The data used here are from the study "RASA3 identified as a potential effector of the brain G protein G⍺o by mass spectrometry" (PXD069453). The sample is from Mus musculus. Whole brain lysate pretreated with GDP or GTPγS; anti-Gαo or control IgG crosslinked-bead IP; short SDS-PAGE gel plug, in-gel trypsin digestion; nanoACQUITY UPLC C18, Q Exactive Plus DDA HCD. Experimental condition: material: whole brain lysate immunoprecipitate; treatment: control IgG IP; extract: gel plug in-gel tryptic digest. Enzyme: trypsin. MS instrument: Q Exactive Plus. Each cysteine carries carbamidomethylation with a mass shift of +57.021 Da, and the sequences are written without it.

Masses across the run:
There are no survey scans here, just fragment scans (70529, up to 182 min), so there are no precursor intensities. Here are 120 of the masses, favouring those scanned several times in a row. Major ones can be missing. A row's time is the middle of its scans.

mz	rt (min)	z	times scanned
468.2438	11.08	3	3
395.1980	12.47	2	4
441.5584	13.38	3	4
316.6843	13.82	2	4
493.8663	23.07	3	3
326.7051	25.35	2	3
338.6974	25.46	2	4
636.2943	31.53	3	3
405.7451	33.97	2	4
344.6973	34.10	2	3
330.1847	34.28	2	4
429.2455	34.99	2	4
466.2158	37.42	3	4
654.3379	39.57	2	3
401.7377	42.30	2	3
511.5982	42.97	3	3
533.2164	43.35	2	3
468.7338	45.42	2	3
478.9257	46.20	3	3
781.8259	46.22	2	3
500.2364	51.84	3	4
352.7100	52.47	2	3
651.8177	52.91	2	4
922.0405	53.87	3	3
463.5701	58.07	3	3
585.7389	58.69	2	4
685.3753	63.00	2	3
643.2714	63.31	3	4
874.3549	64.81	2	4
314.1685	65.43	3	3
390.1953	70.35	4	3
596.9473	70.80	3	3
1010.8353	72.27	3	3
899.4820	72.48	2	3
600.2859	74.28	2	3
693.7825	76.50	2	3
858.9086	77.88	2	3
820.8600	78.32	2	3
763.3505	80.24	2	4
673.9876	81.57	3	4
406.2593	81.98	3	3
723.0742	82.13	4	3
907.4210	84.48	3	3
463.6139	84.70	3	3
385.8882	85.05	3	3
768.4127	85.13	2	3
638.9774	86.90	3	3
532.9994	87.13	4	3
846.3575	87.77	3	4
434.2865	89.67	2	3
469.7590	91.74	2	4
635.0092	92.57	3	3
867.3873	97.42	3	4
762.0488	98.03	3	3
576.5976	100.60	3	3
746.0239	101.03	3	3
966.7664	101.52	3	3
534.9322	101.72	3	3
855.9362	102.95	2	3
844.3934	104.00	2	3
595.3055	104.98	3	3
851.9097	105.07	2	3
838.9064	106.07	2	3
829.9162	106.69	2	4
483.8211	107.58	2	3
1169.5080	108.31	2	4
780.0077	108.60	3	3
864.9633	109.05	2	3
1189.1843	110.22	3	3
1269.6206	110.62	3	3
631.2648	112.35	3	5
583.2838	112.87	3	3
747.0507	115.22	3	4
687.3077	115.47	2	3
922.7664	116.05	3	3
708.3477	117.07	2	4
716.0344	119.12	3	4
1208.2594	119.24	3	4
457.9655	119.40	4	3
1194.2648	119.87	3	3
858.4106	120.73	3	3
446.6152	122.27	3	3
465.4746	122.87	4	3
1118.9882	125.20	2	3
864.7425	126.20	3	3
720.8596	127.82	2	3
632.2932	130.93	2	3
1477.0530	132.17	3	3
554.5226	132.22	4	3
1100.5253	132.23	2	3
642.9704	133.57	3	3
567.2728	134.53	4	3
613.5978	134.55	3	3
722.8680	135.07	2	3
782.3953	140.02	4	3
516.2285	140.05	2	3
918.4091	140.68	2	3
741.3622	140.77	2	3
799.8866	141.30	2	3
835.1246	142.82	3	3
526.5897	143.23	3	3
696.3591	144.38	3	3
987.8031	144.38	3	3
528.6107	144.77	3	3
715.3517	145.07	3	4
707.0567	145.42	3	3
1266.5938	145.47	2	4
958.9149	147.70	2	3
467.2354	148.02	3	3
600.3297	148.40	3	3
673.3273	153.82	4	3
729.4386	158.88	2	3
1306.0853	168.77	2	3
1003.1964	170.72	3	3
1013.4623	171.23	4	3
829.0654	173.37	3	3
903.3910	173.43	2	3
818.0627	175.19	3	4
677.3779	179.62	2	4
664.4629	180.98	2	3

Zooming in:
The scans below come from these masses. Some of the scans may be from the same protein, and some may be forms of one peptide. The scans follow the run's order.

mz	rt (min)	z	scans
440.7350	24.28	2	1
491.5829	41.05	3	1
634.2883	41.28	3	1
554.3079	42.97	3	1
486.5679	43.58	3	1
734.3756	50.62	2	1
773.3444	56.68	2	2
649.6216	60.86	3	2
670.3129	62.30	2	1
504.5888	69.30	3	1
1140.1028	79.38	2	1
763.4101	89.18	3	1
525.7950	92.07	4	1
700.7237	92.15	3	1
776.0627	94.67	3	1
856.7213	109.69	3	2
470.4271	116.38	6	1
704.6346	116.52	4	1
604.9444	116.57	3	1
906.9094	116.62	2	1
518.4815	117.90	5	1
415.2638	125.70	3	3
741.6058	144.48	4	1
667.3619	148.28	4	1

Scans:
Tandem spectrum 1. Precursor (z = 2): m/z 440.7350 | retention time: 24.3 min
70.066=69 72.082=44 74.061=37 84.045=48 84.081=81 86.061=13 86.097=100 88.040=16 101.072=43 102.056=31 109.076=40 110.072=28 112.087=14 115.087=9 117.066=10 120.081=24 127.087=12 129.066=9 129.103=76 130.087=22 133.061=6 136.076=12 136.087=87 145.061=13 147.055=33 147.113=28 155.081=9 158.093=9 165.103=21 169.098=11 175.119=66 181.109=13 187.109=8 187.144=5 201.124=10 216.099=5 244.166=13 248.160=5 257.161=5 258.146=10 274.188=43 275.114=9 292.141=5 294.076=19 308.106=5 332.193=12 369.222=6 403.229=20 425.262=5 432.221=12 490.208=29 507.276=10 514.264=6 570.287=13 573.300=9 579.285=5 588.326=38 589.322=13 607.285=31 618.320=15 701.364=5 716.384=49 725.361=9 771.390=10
First choice: RYSAEVR (0.95)
Source protein: Capping protein inhibiting regulator of actin like (Cracdl, E9Q3M9)
Matched peaks:
- y1, 175.119
- y2, 274.188
- y3, 403.229
- b5, 607.285
- y1-NH3, 158.093
- y2-NH3, 257.161
- a5, 579.285
- p-NH3^2, 432.221
- imm. V, 72.082
- imm. E-H2O, 84.045
- imm. E, 102.056
- imm. R-NH3, 112.087
- imm. Y, 136.076

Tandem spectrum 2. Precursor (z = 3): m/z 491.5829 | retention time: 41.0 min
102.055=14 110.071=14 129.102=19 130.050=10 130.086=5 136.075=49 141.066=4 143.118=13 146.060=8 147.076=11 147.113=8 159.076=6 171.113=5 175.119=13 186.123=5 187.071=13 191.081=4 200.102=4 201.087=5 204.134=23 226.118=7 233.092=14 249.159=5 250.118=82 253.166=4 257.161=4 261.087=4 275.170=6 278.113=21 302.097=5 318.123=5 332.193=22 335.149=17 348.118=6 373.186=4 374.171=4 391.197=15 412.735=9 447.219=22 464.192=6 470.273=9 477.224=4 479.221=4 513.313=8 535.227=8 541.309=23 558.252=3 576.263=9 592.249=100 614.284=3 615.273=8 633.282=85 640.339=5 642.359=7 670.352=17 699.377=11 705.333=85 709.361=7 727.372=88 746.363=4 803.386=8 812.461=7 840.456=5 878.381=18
First choice: LREAAEGLGEDGAGK (0.99)
Source protein: Capping protein inhibiting regulator of actin like (Cracdl, E9Q3M9)
Matched peaks:
- y1, 147.113
- y2, 204.134
- y3, 275.170
- y4, 332.193
- y5, 447.219
- y6, 576.263
- y7, 633.282
- y8, 746.363
- y9, 803.386
- b4, 470.273
- b5, 541.309
- b6, 670.352
- b7, 727.372
- b8, 840.456
- y1-H2O, 129.102
- y1-NH3, 130.086
- y2-H2O, 186.123
- y3-H2O, 257.161
- y6-H2O, 558.252
- y7-H2O, 615.273
- b2-NH3, 253.166
- b7-H2O, 709.361
- a5, 513.313
- a6, 642.359
- a7, 699.377
- a8, 812.461
- int(GED), 302.097
- imm. E, 102.055

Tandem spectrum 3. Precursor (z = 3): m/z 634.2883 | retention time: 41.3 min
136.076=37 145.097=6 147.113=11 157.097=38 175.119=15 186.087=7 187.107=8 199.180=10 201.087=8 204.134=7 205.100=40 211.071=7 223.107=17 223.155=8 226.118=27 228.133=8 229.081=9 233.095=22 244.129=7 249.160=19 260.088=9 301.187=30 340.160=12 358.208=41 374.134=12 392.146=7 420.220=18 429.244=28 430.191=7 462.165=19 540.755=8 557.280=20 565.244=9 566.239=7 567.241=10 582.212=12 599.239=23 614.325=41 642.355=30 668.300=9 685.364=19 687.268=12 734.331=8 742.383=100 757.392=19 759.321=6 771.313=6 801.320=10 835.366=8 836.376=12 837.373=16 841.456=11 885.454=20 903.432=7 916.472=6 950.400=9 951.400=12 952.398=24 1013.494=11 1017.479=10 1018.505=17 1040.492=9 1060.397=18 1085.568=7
First choice: TMGGDPQNSGDVGAGQAGPGK (0.99)
Source protein: Capping protein inhibiting regulator of actin like (Cracdl, E9Q3M9)
Matched peaks:
- y1, 147.113
- y2, 204.134
- y3, 301.187
- y4, 358.208
- y5, 429.244
- y7, 614.325
- y8, 685.364
- y9, 742.383
- y10, 841.456
- y12, 1013.494
- b2, 233.095
- b5, 462.165
- b8, 801.320
- b11, 1060.397
- y2-NH3, 187.107
- a2, 205.100
- int(VG), 157.097
- int(GQ), 186.087
- int(PQ), 226.118
- int(VGA), 228.133
- int(SGD), 260.088
- int(PQN), 340.160
- int(PQNSGD), 599.239

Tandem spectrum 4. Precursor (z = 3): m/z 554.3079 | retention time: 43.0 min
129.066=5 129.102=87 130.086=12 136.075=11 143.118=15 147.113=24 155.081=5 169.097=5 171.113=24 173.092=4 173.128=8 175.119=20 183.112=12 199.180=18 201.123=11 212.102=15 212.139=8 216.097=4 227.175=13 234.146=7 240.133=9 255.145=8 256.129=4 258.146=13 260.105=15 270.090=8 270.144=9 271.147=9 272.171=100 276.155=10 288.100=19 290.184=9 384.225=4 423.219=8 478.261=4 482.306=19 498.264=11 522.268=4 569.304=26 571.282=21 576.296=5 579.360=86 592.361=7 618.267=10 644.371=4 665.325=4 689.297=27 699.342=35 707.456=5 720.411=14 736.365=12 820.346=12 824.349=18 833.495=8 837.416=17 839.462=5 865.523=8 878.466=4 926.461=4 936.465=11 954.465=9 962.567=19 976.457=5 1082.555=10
First choice: TRSPEQPGTKPPLPR (0.99)
Source protein: Capping protein inhibiting regulator of actin like (Cracdl, E9Q3M9)
Matched peaks:
- y1, 175.119
- y2, 272.171
- y4, 482.306
- y5, 579.360
- y5^2, 290.184
- y6, 707.456
- y8, 865.523
- y9, 962.567
- b5, 571.282
- b6, 699.342
- b9, 954.465
- b10, 1082.555
- y2-NH3, 255.145
- int(PGT), 256.129
- int(PGTK), 384.225

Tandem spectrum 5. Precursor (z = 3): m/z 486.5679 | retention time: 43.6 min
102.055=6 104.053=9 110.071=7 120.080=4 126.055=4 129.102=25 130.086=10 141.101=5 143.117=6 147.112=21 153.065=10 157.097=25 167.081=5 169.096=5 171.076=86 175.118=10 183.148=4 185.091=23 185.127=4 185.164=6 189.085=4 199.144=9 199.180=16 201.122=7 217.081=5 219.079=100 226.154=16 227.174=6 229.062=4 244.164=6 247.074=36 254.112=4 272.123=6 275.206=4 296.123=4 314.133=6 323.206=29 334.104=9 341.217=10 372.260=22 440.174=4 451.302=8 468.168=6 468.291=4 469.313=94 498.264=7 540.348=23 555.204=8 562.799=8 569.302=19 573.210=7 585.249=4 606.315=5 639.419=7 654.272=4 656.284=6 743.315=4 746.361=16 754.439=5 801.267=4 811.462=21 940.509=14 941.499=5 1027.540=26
First choice: DMSPSEGDVAPPKK (0.99)
Source protein: Capping protein inhibiting regulator of actin like (Cracdl, E9Q3M9)
Matched peaks:
- y1, 147.112
- y2, 275.206
- y3, 372.260
- y4, 469.313
- y5, 540.348
- y6, 639.419
- y7, 754.439
- y8, 811.462
- y9, 940.509
- y10, 1027.540
- y11^2, 562.799
- y12^2, 606.315
- b2, 247.074
- b3, 334.104
- y1-H2O, 129.102
- y1-NH3, 130.086
- y4-H2O, 451.302
- b2-H2O, 229.062
- b8-H2O, 801.267
- a2, 219.079
- int(AP-CO), 141.101
- int(SP-CO), 157.097
- int(SP-H2O), 167.081
- int(AP), 169.096
- int(SP), 185.091
- int(SE-CO), 189.085
- int(SE), 217.081
- int(PK), 226.154
- int(SPS-H2O), 254.112
- int(SPS), 272.123
- int(PSE-H2O), 296.123
- int(PSE), 314.133
- int(PPK), 323.206
- int(PSEGDV), 585.249
- imm. E, 102.055
- imm. M, 104.053

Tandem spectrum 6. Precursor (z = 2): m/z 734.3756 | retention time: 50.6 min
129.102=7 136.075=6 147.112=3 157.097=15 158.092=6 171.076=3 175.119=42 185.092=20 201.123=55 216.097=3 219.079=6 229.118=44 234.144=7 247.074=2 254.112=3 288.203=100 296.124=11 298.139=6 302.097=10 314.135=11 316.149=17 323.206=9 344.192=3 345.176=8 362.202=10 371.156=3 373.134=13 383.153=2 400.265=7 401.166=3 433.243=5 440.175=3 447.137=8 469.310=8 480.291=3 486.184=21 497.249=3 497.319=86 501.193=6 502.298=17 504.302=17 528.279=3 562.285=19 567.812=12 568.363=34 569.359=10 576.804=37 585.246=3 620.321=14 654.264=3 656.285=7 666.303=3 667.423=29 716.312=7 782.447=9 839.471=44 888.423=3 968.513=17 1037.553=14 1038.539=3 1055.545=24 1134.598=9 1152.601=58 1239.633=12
First choice: DLSPSEGDVAPPKR (0.99)
Source protein: Capping protein inhibiting regulator of actin like (Cracdl, E9Q3M9)
Matched peaks:
- y1, 175.119
- y3, 400.265
- y4, 497.319
- y5, 568.363
- y6, 667.423
- y7, 782.447
- y8, 839.471
- y9, 968.513
- y10, 1055.545
- y10^2, 528.279
- y11, 1152.601
- y11^2, 576.804
- y12, 1239.633
- y12^2, 620.321
- b2, 229.118
- b3, 316.149
- y1-NH3, 158.092
- y4-NH3, 480.291
- y11-H2O, 1134.598
- b3-H2O, 298.139
- a2, 201.123
- int(SP-CO), 157.097
- int(SP), 185.092
- int(PSE-H2O), 296.124
- int(EGD), 302.097
- int(PSE), 314.135
- int(PPK), 323.206
- int(PSEG), 371.156
- int(SPSE), 401.166
- int(PSEGD), 486.184

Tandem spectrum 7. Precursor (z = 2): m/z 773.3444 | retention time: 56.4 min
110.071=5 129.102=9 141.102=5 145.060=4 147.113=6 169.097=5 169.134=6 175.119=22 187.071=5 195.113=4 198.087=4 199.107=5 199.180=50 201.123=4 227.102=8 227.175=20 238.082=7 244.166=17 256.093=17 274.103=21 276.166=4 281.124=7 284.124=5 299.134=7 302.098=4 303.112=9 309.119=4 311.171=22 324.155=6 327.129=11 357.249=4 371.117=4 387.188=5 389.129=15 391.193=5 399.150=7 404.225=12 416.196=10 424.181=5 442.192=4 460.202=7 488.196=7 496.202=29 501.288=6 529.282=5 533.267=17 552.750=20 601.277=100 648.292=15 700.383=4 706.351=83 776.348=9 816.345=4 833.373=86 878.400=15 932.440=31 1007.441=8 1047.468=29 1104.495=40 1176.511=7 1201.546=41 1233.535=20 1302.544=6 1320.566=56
First choice: EGSAPPEGDPAFSER (0.99)
Source protein: Capping protein inhibiting regulator of actin like (Cracdl, E9Q3M9)
Matched peaks:
- y1, 175.119
- y3, 391.193
- y6, 706.351
- y8, 878.400
- y9, 1007.441
- y10, 1104.495
- y10^2, 552.750
- y11, 1201.546
- y11^2, 601.277
- b2, 187.071
- b3, 274.103
- b5, 442.192
- b3-H2O, 256.093
- b4-H2O, 327.129
- b5-H2O, 424.181
- int(PEG), 284.124
- int(EGD), 302.098
- int(PPE), 324.155
- int(PEGD), 399.150
- int(PPEGD), 496.202
Probable co-eluting peptide: LLSGEDVGQDEGATR/2 at m/z 773.88, with b2 227.175, y2 276.166, y4 404.225, y5 533.267, y6 648.292, y7 776.348, y8 833.373, y9 932.440, y10 1047.468, y11 1176.511, y12 1233.535, y13 1320.566

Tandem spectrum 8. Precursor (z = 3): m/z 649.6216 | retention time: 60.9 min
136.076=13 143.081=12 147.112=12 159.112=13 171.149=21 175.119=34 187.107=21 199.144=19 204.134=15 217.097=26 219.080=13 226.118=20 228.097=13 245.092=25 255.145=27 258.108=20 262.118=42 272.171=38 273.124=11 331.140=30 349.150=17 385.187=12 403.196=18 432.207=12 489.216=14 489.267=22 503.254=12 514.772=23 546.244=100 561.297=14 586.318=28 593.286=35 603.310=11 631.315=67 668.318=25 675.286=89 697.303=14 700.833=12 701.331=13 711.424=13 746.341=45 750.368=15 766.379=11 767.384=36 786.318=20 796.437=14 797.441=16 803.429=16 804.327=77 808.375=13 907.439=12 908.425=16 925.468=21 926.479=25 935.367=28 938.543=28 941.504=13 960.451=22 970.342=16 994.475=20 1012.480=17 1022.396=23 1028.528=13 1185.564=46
First choice: LQHSMAVSASMEEGGCPR (0.99)
Source protein: Capping protein inhibiting regulator of actin like (Cracdl, E9Q3M9)
Matched peaks:
- y1, 175.119
- y2, 272.171
- y3, 432.207
- y4, 489.216
- y5, 546.244
- y6, 675.286
- y7, 804.327
- y8, 935.367
- y9, 1022.396
- b6, 668.318
- b7, 767.384
- b10, 1012.480
- y2-NH3, 255.145
- y7-H2O, 786.318
- b7-NH3, 750.368
- b9-H2O, 907.439
- b9-NH3, 908.425
- b10-H2O, 994.475
- int(VS-CO), 159.112
- int(VS), 187.107
- int(SM), 219.080

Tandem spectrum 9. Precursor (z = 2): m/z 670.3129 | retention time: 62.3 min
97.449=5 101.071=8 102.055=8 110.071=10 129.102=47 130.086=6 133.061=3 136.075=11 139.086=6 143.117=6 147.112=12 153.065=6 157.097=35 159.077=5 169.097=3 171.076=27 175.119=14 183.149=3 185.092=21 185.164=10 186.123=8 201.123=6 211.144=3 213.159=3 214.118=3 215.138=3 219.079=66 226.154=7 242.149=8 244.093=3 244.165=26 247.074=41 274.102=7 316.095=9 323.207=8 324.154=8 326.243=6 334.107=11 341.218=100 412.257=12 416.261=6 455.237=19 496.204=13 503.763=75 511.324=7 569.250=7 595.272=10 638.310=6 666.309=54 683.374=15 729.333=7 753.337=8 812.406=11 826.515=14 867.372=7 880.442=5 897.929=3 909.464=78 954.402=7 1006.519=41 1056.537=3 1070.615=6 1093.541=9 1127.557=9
First choice: DMSPPEGDVAPPK (0.99)
Source protein: Capping protein inhibiting regulator of actin like (Cracdl, E9Q3M9)
Matched peaks:
- y1, 147.112
- y2, 244.165
- y3, 341.218
- y4, 412.257
- y5, 511.324
- y7, 683.374
- y8, 812.406
- y9, 909.464
- y9^2, 455.237
- y10, 1006.519
- y10^2, 503.763
- y11, 1093.541
- b2, 247.074
- b3, 334.107
- y1-H2O, 129.102
- y1-NH3, 130.086
- y2-H2O, 226.154
- y3-H2O, 323.207
- b3-H2O, 316.095
- a2, 219.079
- int(SP-CO), 157.097
- int(AP), 169.097
- int(SP), 185.092
- int(PPE), 324.154
- int(PPEGD), 496.204
- int(PPEGDV), 595.272
- imm. E, 102.055

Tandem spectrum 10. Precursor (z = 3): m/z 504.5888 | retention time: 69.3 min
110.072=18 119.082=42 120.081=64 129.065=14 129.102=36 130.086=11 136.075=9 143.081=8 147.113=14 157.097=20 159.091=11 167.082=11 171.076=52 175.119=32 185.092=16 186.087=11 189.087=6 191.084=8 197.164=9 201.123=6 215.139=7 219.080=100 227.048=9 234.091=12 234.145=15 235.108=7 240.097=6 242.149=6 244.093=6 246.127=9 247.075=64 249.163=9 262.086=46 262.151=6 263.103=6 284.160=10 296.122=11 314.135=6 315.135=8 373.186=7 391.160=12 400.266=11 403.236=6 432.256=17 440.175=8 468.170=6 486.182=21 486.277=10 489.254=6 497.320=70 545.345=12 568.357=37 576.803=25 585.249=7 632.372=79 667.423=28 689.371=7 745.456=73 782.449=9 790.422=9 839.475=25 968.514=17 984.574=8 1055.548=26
First choice: DMLPSEGDVAPPKR (0.99)
Source protein: Capping protein inhibiting regulator of actin like (Cracdl, E9Q3M9)
Matched peaks:
- y1, 175.119
- y3, 400.266
- y4, 497.320
- y4^2, 249.163
- y5, 568.357
- y6, 667.423
- y7, 782.449
- y8, 839.475
- y9, 968.514
- y10, 1055.548
- y11^2, 576.803
- b2, 247.075
- a2, 219.080
- int(PSE-H2O), 296.122
- int(PSE), 314.135
- int(PSEGD), 486.182
- int(PSEGDV), 585.249

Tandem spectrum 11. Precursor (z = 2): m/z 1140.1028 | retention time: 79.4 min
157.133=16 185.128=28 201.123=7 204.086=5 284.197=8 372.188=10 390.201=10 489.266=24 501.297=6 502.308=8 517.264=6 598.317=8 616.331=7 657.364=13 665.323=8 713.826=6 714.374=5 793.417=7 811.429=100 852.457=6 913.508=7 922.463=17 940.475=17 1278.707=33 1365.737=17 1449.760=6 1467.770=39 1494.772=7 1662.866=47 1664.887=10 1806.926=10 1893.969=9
First choice: ALVTSGSPAESPLKEPGPAVQDK with an M+1 precursor (0.99)
Source protein: Capping protein inhibiting regulator of actin like (Cracdl, E9Q3M9)
Matched peaks:
- y3, 390.201
- y4, 489.266
- y7, 714.374
- y8, 811.429
- y9, 940.475
- y12, 1278.707
- y13, 1365.737
- y14, 1494.772
- y16, 1662.866
- y18, 1806.926
- y19, 1893.969
- b2, 185.128
- b3, 284.197
- b7, 616.331
- b15, 1467.770
- y3-H2O, 372.188
- y8-H2O, 793.417
- y9-H2O, 922.463
- b7-H2O, 598.317
- b15-H2O, 1449.760
- a2, 157.133
- int(VT), 201.123

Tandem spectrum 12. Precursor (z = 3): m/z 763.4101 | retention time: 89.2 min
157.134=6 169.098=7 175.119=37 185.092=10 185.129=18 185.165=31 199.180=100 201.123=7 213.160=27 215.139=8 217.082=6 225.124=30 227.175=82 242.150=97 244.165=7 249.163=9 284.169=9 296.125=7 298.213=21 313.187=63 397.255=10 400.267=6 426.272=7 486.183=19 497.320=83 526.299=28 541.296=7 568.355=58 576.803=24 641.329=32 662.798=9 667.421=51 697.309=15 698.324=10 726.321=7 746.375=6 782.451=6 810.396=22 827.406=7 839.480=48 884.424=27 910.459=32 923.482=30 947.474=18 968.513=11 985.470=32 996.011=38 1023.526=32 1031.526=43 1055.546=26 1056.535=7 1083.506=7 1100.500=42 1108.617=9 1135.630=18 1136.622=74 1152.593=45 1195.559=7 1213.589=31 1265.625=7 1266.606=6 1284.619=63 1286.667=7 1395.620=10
Compared with scan 10, this peptide measures about 776.46 Da heavier. The peaks in common include that scan's y4^2, y5, y6, y7, y8, y9, y10 and y11^2. Shifted by that mass: scan 10's b2 to 1023.526 (b9 here).
First choice: IIAPPERDMLPSEGDVAPPKR (0.99)
Source protein: Capping protein inhibiting regulator of actin like (Cracdl, E9Q3M9)
Matched peaks:
- y1, 175.119
- y3, 400.267
- y4, 497.320
- y4^2, 249.163
- y5, 568.355
- y6, 667.421
- y7, 782.451
- y8, 839.480
- y9, 968.513
- y10, 1055.546
- y11, 1152.593
- y11^2, 576.803
- y17^2, 947.474
- y18^2, 996.011
- y19^2, 1031.526
- b2, 227.175
- b3, 298.213
- b9, 1023.526
- b10, 1136.622
- a2, 199.180
- a10, 1108.617
- int(IA-CO), 157.134
- int(AP), 169.098
- int(PS), 185.092
- int(IA), 185.129
- int(SE), 217.082
- int(PSEGD), 486.183
- int(PPERDM), 726.321

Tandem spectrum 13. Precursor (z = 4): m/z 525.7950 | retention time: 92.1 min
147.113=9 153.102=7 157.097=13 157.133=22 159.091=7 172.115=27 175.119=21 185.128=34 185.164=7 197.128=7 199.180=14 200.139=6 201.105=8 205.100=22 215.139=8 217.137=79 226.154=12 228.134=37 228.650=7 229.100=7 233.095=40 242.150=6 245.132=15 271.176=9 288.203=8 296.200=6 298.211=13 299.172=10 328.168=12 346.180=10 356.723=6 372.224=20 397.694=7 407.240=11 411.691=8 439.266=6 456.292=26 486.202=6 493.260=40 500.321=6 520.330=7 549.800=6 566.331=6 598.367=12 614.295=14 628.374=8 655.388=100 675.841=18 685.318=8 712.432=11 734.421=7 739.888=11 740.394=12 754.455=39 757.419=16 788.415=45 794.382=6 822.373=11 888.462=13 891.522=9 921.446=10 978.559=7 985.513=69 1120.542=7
First choice: GGLALLPKDEQSHVGAAPALR (0.99)
Source protein: Capping protein inhibiting regulator of actin like (Cracdl, E9Q3M9)
Matched peaks:
- y1, 175.119
- y2, 288.203
- y4, 456.292
- y4^2, 228.650
- y6, 598.367
- y7, 655.388
- y8, 754.455
- y9, 891.522
- y13^2, 675.841
- y14^2, 739.888
- y15^2, 788.415
- b3, 228.134
- b4, 299.172
- y2-NH3, 271.176
- y4-NH3, 439.266
- a3, 200.139
- int(GLA), 242.150
- int(LAL), 298.211
- int(PKDEQS), 685.318
- y14^2 13C, 740.394
Probable co-eluting peptide: MLTMIPMEQKPGAK/3 at m/z 525.61, with y1 147.113, b2 245.132, b3 346.180, y4 372.224, y5 500.321, y6 628.374, y7 757.419, y8 888.462, y9 985.513

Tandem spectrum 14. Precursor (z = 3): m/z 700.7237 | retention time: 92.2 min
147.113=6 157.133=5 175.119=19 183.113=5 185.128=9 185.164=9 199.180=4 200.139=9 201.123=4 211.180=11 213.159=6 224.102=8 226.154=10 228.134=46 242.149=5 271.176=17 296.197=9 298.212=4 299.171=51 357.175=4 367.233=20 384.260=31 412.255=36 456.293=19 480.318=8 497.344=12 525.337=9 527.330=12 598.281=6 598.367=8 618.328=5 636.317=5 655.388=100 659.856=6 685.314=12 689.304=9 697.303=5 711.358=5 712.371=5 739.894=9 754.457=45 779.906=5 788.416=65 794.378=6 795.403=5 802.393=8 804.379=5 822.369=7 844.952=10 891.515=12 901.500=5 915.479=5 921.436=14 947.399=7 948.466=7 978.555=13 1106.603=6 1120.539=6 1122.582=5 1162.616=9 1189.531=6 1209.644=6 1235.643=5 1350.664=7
The same neutral mass as scan 13, in a different charge state and at about the same time. Shared peaks include scan 13's y1, y4, y6, y7, y8, y9, y14^2 and y15^2.
First choice: GGLALLPKDEQSHVGAAPALR (0.99)
Source protein: Capping protein inhibiting regulator of actin like (Cracdl, E9Q3M9)
Matched peaks:
- y1, 175.119
- y4, 456.293
- y5, 527.330
- y6, 598.367
- y7, 655.388
- y8, 754.457
- y9, 891.515
- y10, 978.555
- y11, 1106.603
- y12, 1235.643
- y12^2, 618.328
- y13, 1350.664
- y14^2, 739.894
- y15^2, 788.416
- y16^2, 844.952
- y17^2, 901.500
- b3, 228.134
- b4, 299.171
- b5, 412.255
- b6, 525.337
- b12, 1209.644
- y2-NH3, 271.176
- y15-NH3^2, 779.906
- b8-NH3^2, 367.233
- a3, 200.139
- a5, 384.260
- a6, 497.344
- int(LA-CO), 157.133
- int(LA), 185.128
- int(PK), 226.154
- int(GLA), 242.149
- int(LAL), 298.212
- int(PKDEQ), 598.281
- int(PKDEQS), 685.314

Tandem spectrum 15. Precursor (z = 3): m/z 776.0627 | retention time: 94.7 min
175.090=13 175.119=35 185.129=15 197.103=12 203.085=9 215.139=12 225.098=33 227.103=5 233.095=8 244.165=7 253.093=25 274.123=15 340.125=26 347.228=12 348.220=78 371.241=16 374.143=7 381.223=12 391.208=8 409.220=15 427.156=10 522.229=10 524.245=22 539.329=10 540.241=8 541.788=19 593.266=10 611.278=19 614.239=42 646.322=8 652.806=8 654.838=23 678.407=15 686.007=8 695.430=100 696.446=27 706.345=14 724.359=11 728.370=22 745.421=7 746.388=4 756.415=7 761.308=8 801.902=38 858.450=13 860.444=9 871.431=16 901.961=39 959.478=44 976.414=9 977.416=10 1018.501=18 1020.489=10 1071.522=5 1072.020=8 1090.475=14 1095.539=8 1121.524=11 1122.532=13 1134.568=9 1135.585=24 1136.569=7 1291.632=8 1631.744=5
First choice: ALSHDSIFFPESGQDPARPVR (0.90)
Source protein: Capping protein inhibiting regulator of actin like (Cracdl, E9Q3M9)
Matched peaks:
- y1, 175.119
- y3, 371.241
- y6, 695.430
- y6^2, 348.220
- y10^2, 541.788
- y12^2, 654.838
- y13^2, 728.370
- y14^2, 801.902
- y15^2, 858.450
- y16^2, 901.961
- y17^2, 959.478
- y19^2, 1071.522
- b2, 185.129
- b4, 409.220
- b5, 524.245
- b6, 611.278
- b7, 724.359
- b8, 871.431
- b9, 1018.501
- b15, 1631.744
- y6-NH3, 678.407
- y12-NH3, 1291.632
- y12-NH3^2, 646.322
- b4-H2O, 391.208
- b6-H2O, 593.266
- b7-H2O, 706.345
- a3, 244.165
- a4, 381.223
- int(SH-CO), 197.103
- int(SH), 225.098
- int(PE), 227.103
- int(HD), 253.093
- int(SHD), 340.125
- int(SHDS), 427.156
- int(PESGQD), 614.239
- y19^2 13C, 1072.020

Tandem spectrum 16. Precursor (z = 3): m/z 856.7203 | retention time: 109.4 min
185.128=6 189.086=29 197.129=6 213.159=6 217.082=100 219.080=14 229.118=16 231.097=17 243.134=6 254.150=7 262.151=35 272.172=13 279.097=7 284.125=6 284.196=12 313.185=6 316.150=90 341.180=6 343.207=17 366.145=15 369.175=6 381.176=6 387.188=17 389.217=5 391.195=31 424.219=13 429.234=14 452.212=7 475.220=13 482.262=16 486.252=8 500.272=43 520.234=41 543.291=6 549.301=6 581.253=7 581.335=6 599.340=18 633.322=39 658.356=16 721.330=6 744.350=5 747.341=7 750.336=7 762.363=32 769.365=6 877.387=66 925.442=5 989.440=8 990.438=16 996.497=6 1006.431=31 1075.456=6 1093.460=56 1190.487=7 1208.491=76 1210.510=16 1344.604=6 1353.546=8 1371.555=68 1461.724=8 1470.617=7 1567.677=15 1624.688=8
First choice: SEVIAVEESGPVYDSEDELEESR (0.99)
Source protein: Capping protein inhibiting regulator of actin like (Cracdl, E9Q3M9)
Matched peaks:
- y2, 262.151
- y3, 391.195
- y4, 520.234
- y5, 633.322
- y6, 762.363
- y7, 877.387
- y8, 1006.431
- y9, 1093.460
- y10, 1208.491
- y11, 1371.555
- y12, 1470.617
- y13, 1567.677
- y14, 1624.688
- b2, 217.082
- b3, 316.150
- b4, 429.234
- b5, 500.272
- b6, 599.340
- y6-H2O, 744.350
- y9-H2O, 1075.456
- y10-H2O, 1190.487
- y11-H2O, 1353.546
- b5-H2O, 482.262
- b6-H2O, 581.335
- a2, 189.086
- int(IA), 185.128
- int(PV), 197.129
- int(VI), 213.159
- int(EV), 229.118
- int(EL), 243.134
- int(GPV), 254.150
- int(YD), 279.097
- int(VIA), 284.196
- int(SGPV), 341.180
- int(PVYD), 475.220
Probable co-eluting peptide: SMFLQMGTTAGPPGEAGGGAGM[Oxidation]AEAPR/3 at m/z 855.72, with b2 219.080, y2 272.172, y3 343.207, b3 366.145, y5 543.291, y7 747.341, y11 989.440

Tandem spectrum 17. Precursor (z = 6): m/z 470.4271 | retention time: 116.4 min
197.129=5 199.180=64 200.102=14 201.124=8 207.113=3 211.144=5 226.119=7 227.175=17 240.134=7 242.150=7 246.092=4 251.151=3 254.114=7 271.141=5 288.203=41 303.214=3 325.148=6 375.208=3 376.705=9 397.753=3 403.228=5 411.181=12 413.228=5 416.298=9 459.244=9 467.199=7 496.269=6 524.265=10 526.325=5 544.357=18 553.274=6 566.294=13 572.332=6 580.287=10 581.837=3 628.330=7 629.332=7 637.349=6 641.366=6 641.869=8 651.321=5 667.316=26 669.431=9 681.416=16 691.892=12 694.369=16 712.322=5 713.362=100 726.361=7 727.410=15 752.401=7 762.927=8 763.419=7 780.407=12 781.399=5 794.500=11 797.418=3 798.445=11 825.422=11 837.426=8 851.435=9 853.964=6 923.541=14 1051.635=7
First choice: GISLSHQNLAAQAAATTEKELHQLKR with an M+2 precursor (0.98)
Source protein: a variant or close relative of Capping protein inhibiting regulator of actin like (Cracdl, E9Q3M9)
Matched peaks:
- y2, 303.214
- y3, 416.298
- y4, 544.357
- y5, 681.416
- y6, 794.500
- y6^2, 397.753
- y7, 923.541
- y8, 1051.635
- y8^2, 526.325
- y10^2, 641.366
- y11^2, 691.892
- y12^2, 727.410
- y13^2, 762.927
- y14^2, 798.445
- b8, 837.426
- y9-H2O^2, 581.837
- y15-NH3^2, 853.964
- b3-H2O, 240.134
- int(AAQ), 271.141
- int(SHQN), 467.199
- y10^2 13C, 641.869

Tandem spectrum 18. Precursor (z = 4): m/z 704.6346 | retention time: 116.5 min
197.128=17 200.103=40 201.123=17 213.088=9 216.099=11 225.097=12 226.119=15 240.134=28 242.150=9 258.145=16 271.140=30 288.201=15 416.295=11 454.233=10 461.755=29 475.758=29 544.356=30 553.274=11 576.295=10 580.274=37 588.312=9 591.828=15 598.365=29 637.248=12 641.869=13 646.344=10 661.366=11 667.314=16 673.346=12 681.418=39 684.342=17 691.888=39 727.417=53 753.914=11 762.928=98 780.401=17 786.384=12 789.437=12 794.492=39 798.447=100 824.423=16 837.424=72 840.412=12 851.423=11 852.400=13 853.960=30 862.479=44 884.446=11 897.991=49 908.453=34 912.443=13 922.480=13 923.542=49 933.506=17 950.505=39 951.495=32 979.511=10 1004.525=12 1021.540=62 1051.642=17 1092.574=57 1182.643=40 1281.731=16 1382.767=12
First choice: GISLSHQNLAAQAAATTEKELHQLKR (0.99)
Source protein: a variant or close relative of Capping protein inhibiting regulator of actin like (Cracdl, E9Q3M9)
Matched peaks:
- y3, 416.295
- y4, 544.356
- y5, 681.418
- y6, 794.492
- y7, 923.542
- y8, 1051.642
- y10, 1281.731
- y11, 1382.767
- y11^2, 691.888
- y12^2, 727.417
- y13^2, 762.928
- y14^2, 798.447
- y15^2, 862.479
- y16^2, 897.991
- y17^2, 933.506
- b3, 258.145
- b8, 837.424
- b9, 950.505
- b9^2, 475.758
- b10, 1021.540
- b11, 1092.574
- b13^2, 646.344
- y13-H2O^2, 753.914
- y14-H2O^2, 789.437
- y15-NH3^2, 853.960
- b3-H2O, 240.134
- b10-NH3, 1004.525
- b14-NH3^2, 673.346
- int(AQ), 200.103
- int(IS), 201.123
- int(SH), 225.097
- int(QL), 242.150
- int(AAQ), 271.140

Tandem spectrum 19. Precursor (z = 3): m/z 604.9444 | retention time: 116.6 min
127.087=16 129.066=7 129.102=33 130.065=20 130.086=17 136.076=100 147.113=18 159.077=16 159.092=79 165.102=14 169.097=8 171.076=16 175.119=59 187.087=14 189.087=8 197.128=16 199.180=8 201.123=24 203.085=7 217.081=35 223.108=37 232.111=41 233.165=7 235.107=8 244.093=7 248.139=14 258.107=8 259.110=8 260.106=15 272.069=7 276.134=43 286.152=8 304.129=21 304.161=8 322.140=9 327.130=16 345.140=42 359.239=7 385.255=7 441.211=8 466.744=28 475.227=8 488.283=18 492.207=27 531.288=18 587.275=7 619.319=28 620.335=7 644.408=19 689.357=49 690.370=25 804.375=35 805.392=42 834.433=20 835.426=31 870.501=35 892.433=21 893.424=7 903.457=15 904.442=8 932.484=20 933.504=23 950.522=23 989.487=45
First choice: ASYASTDQPSWMELAR (0.99)
Source protein: Capping protein inhibiting regulator of actin like (Cracdl, E9Q3M9)
Matched peaks:
- y1, 175.119
- y3, 359.239
- y4, 488.283
- y5, 619.319
- y7, 892.433
- y8, 989.487
- b2, 159.077
- b3, 322.140
- b3-H2O, 304.129
- int(TDQ-H2O), 327.130
- int(TDQ), 345.140
- imm. Y, 136.076
- imm. W, 159.092

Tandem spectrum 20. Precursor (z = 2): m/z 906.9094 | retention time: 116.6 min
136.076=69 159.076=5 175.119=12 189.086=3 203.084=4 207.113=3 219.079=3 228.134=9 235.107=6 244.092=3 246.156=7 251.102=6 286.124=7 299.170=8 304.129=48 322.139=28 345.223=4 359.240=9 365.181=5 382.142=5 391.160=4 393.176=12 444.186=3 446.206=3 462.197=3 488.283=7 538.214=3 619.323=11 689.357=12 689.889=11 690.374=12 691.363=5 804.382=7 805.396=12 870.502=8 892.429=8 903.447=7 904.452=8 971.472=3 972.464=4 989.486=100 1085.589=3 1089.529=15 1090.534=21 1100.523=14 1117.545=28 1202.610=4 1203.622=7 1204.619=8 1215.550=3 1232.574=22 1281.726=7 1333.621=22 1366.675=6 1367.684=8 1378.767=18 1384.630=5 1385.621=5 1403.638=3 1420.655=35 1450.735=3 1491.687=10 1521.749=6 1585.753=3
The same neutral mass as scan 19, at another charge and at about the same time. The peaks in common include that scan's b2, b3, y1, y3, y4, y5, y7 and y8.
First choice: ASYASTDQPSWMELAR (0.90)
Source protein: Capping protein inhibiting regulator of actin like (Cracdl, E9Q3M9)
Matched peaks:
- y1, 175.119
- y2, 246.156
- y3, 359.240
- y4, 488.283
- y5, 619.323
- y6, 805.396
- y7, 892.429
- y8, 989.486
- y9, 1117.545
- y10, 1232.574
- y11, 1333.621
- y12, 1420.655
- y13, 1491.687
- b2, 159.076
- b3, 322.139
- b4, 393.176
- y8-H2O, 971.472
- y8-NH3, 972.464
- y9-NH3, 1100.523
- y10-NH3, 1215.550
- b3-H2O, 304.129
- b5-H2O, 462.197
- a4, 365.181
- int(ST), 189.086
- int(YA-CO), 207.113
- int(YA), 235.107
- int(DQ), 244.092
- int(SY), 251.102
- imm. Y, 136.076
Probable co-eluting peptide: VQAM[Oxidation]YIWVDGTGEGLR/2 at m/z 905.94, with b2 228.134, b3 299.170, y3 345.223, b4 446.206, y7 689.357, y8 804.382, y9 903.447, y10 1089.529, y11 1202.610

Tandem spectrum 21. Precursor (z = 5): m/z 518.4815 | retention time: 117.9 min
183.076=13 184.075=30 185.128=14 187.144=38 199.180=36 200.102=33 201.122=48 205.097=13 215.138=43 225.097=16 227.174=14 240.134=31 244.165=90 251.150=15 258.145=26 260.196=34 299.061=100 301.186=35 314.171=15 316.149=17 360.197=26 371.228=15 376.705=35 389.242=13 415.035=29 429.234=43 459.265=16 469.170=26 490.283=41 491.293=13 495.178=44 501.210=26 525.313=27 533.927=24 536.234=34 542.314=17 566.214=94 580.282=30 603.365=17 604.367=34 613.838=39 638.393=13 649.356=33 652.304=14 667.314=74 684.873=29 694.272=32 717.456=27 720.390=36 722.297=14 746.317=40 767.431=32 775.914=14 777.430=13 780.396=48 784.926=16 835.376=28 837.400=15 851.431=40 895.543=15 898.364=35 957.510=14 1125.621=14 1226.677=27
First choice: GISLSHQNLAQAAATTEKELHQLK (0.99)
Source protein: Capping protein inhibiting regulator of actin like (Cracdl, E9Q3M9)
Matched peaks:
- y2, 260.196
- y4, 525.313
- y5, 638.393
- y6, 767.431
- y7, 895.543
- y9, 1125.621
- y10, 1226.677
- y10^2, 613.838
- y11^2, 649.356
- y12^2, 684.873
- y13^2, 720.390
- b3, 258.145
- b4, 371.228
- y14-NH3^2, 775.914
- b3-H2O, 240.134

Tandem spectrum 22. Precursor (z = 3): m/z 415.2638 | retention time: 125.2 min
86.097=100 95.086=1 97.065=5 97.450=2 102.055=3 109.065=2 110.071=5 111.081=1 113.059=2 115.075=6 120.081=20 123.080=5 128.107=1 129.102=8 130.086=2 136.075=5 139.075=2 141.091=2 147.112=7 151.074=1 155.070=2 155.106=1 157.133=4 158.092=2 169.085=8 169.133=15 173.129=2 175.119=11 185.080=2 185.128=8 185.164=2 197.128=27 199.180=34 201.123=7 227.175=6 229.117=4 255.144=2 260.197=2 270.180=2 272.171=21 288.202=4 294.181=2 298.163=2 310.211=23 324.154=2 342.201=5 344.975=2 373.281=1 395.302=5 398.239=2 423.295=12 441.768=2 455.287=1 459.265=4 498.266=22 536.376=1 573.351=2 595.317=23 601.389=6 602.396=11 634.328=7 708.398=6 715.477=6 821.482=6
First choice: LIPVILPPEPR (0.99)
Source protein: Capping protein inhibiting regulator of actin like (Cracdl, E9Q3M9)
Matched peaks:
- y1, 175.119
- y2, 272.171
- y4, 498.266
- y5, 595.317
- y5^2, 298.163
- y6, 708.398
- y7, 821.482
- b2, 227.175
- b4, 423.295
- b5, 536.376
- y1-NH3, 158.092
- y2-NH3, 255.144
- a2, 199.180
- a4, 395.302
- int(PV-CO), 169.133
- int(PV), 197.128
- int(IPV), 310.211
- int(PPE), 324.154
- imm. L/I, 86.097
- imm. E, 102.055

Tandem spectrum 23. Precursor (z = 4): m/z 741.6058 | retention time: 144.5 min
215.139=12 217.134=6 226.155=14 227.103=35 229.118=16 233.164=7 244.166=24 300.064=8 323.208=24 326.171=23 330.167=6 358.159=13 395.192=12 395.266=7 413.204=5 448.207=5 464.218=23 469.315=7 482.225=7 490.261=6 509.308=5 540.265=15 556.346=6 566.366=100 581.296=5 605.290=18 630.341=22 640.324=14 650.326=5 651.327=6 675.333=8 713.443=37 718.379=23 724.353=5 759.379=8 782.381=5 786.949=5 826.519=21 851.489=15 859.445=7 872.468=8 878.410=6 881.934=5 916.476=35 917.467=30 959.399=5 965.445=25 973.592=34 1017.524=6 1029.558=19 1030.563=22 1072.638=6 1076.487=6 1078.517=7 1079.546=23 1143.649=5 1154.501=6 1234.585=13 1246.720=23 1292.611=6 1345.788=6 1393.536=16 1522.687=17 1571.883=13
First choice: TLDGSLAPVVDFSHPPEFSSCLDNSAAK with an M+2 precursor (0.90)
Source protein: Capping protein inhibiting regulator of actin like (Cracdl, E9Q3M9)
Matched peaks:
- y5, 490.261
- y6, 605.290
- y7, 718.379
- y8, 878.410
- y9, 965.445
- y14, 1522.687
- b2, 215.139
- b3, 330.167
- b17^2, 881.934
- b7-H2O, 640.324

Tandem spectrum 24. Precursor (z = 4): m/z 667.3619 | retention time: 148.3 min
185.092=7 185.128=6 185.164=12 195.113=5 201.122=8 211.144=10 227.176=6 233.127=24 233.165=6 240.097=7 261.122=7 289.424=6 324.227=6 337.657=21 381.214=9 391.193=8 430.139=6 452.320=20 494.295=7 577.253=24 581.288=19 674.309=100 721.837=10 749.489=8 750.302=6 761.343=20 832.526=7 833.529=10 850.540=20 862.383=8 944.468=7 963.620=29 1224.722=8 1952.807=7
First choice: KPLLPSLTLPYPPTGLDTSPGESER with an M+1 precursor (0.90)
Source protein: Capping protein inhibiting regulator of actin like (Cracdl, E9Q3M9)
Matched peaks:
- y3, 391.193
- y5, 577.253
- y6, 674.309
- y6^2, 337.657
- y7, 761.343
- y8, 862.383
- y14^2, 721.837
- b4, 452.320
- b7, 749.489
- b8, 850.540
- b9, 963.620
- b8-H2O, 832.526
- int(PS), 185.092
- int(PP), 195.113
- int(SL), 201.122
- int(PL), 211.144
- int(LL), 227.176
- int(PY-CO), 233.127
- int(PY), 261.122
- int(PLL), 324.227
- int(PPTGLD), 581.288
- b8-H2O 13C, 833.529

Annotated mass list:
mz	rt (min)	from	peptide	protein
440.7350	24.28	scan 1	RYSAEVR	Cracdl
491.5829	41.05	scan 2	LREAAEGLGEDGAGK	Cracdl
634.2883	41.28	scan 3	TMGGDPQNSGDVGAGQAGPGK	Cracdl
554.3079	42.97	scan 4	TRSPEQPGTKPPLPR	Cracdl
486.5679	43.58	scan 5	DMSPSEGDVAPPKK	Cracdl
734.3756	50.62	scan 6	DLSPSEGDVAPPKR	Cracdl
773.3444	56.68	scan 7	EGSAPPEGDPAFSER	Cracdl
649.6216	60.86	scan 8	LQHSMAVSASMEEGGCPR	Cracdl
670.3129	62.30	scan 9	DMSPPEGDVAPPK	Cracdl
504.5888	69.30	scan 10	DMLPSEGDVAPPKR	Cracdl
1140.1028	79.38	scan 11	ALVTSGSPAESPLKEPGPAVQDK with an M+1 precursor	Cracdl
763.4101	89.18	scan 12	IIAPPERDMLPSEGDVAPPKR	Cracdl
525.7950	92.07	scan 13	GGLALLPKDEQSHVGAAPALR	Cracdl
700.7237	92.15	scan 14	GGLALLPKDEQSHVGAAPALR	Cracdl
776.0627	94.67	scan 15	ALSHDSIFFPESGQDPARPVR	Cracdl
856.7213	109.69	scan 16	SEVIAVEESGPVYDSEDELEESR	Cracdl
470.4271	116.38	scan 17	GISLSHQNLAAQAAATTEKELHQLKR with an M+2 precursor	a variant or close relative of Cracdl
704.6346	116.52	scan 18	GISLSHQNLAAQAAATTEKELHQLKR	a variant or close relative of Cracdl
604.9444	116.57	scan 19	ASYASTDQPSWMELAR	Cracdl
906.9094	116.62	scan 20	ASYASTDQPSWMELAR	Cracdl
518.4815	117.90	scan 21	GISLSHQNLAQAAATTEKELHQLK	Cracdl
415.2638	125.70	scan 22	LIPVILPPEPR	Cracdl
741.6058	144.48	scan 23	TLDGSLAPVVDFSHPPEFSSCLDNSAAK with an M+2 precursor	Cracdl
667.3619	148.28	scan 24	KPLLPSLTLPYPPTGLDTSPGESER with an M+1 precursor	Cracdl

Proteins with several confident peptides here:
- Scans 1, 2, 3, 4, 5, 6, 7, 8, 9, 10, 11, 12, 13, 14, 15, 16, 17, 18, 19, 20, 21, 22, 23 and 24: 21 peptides of Capping protein inhibiting regulator of actin like (Cracdl, E9Q3M9) or of its close relatives.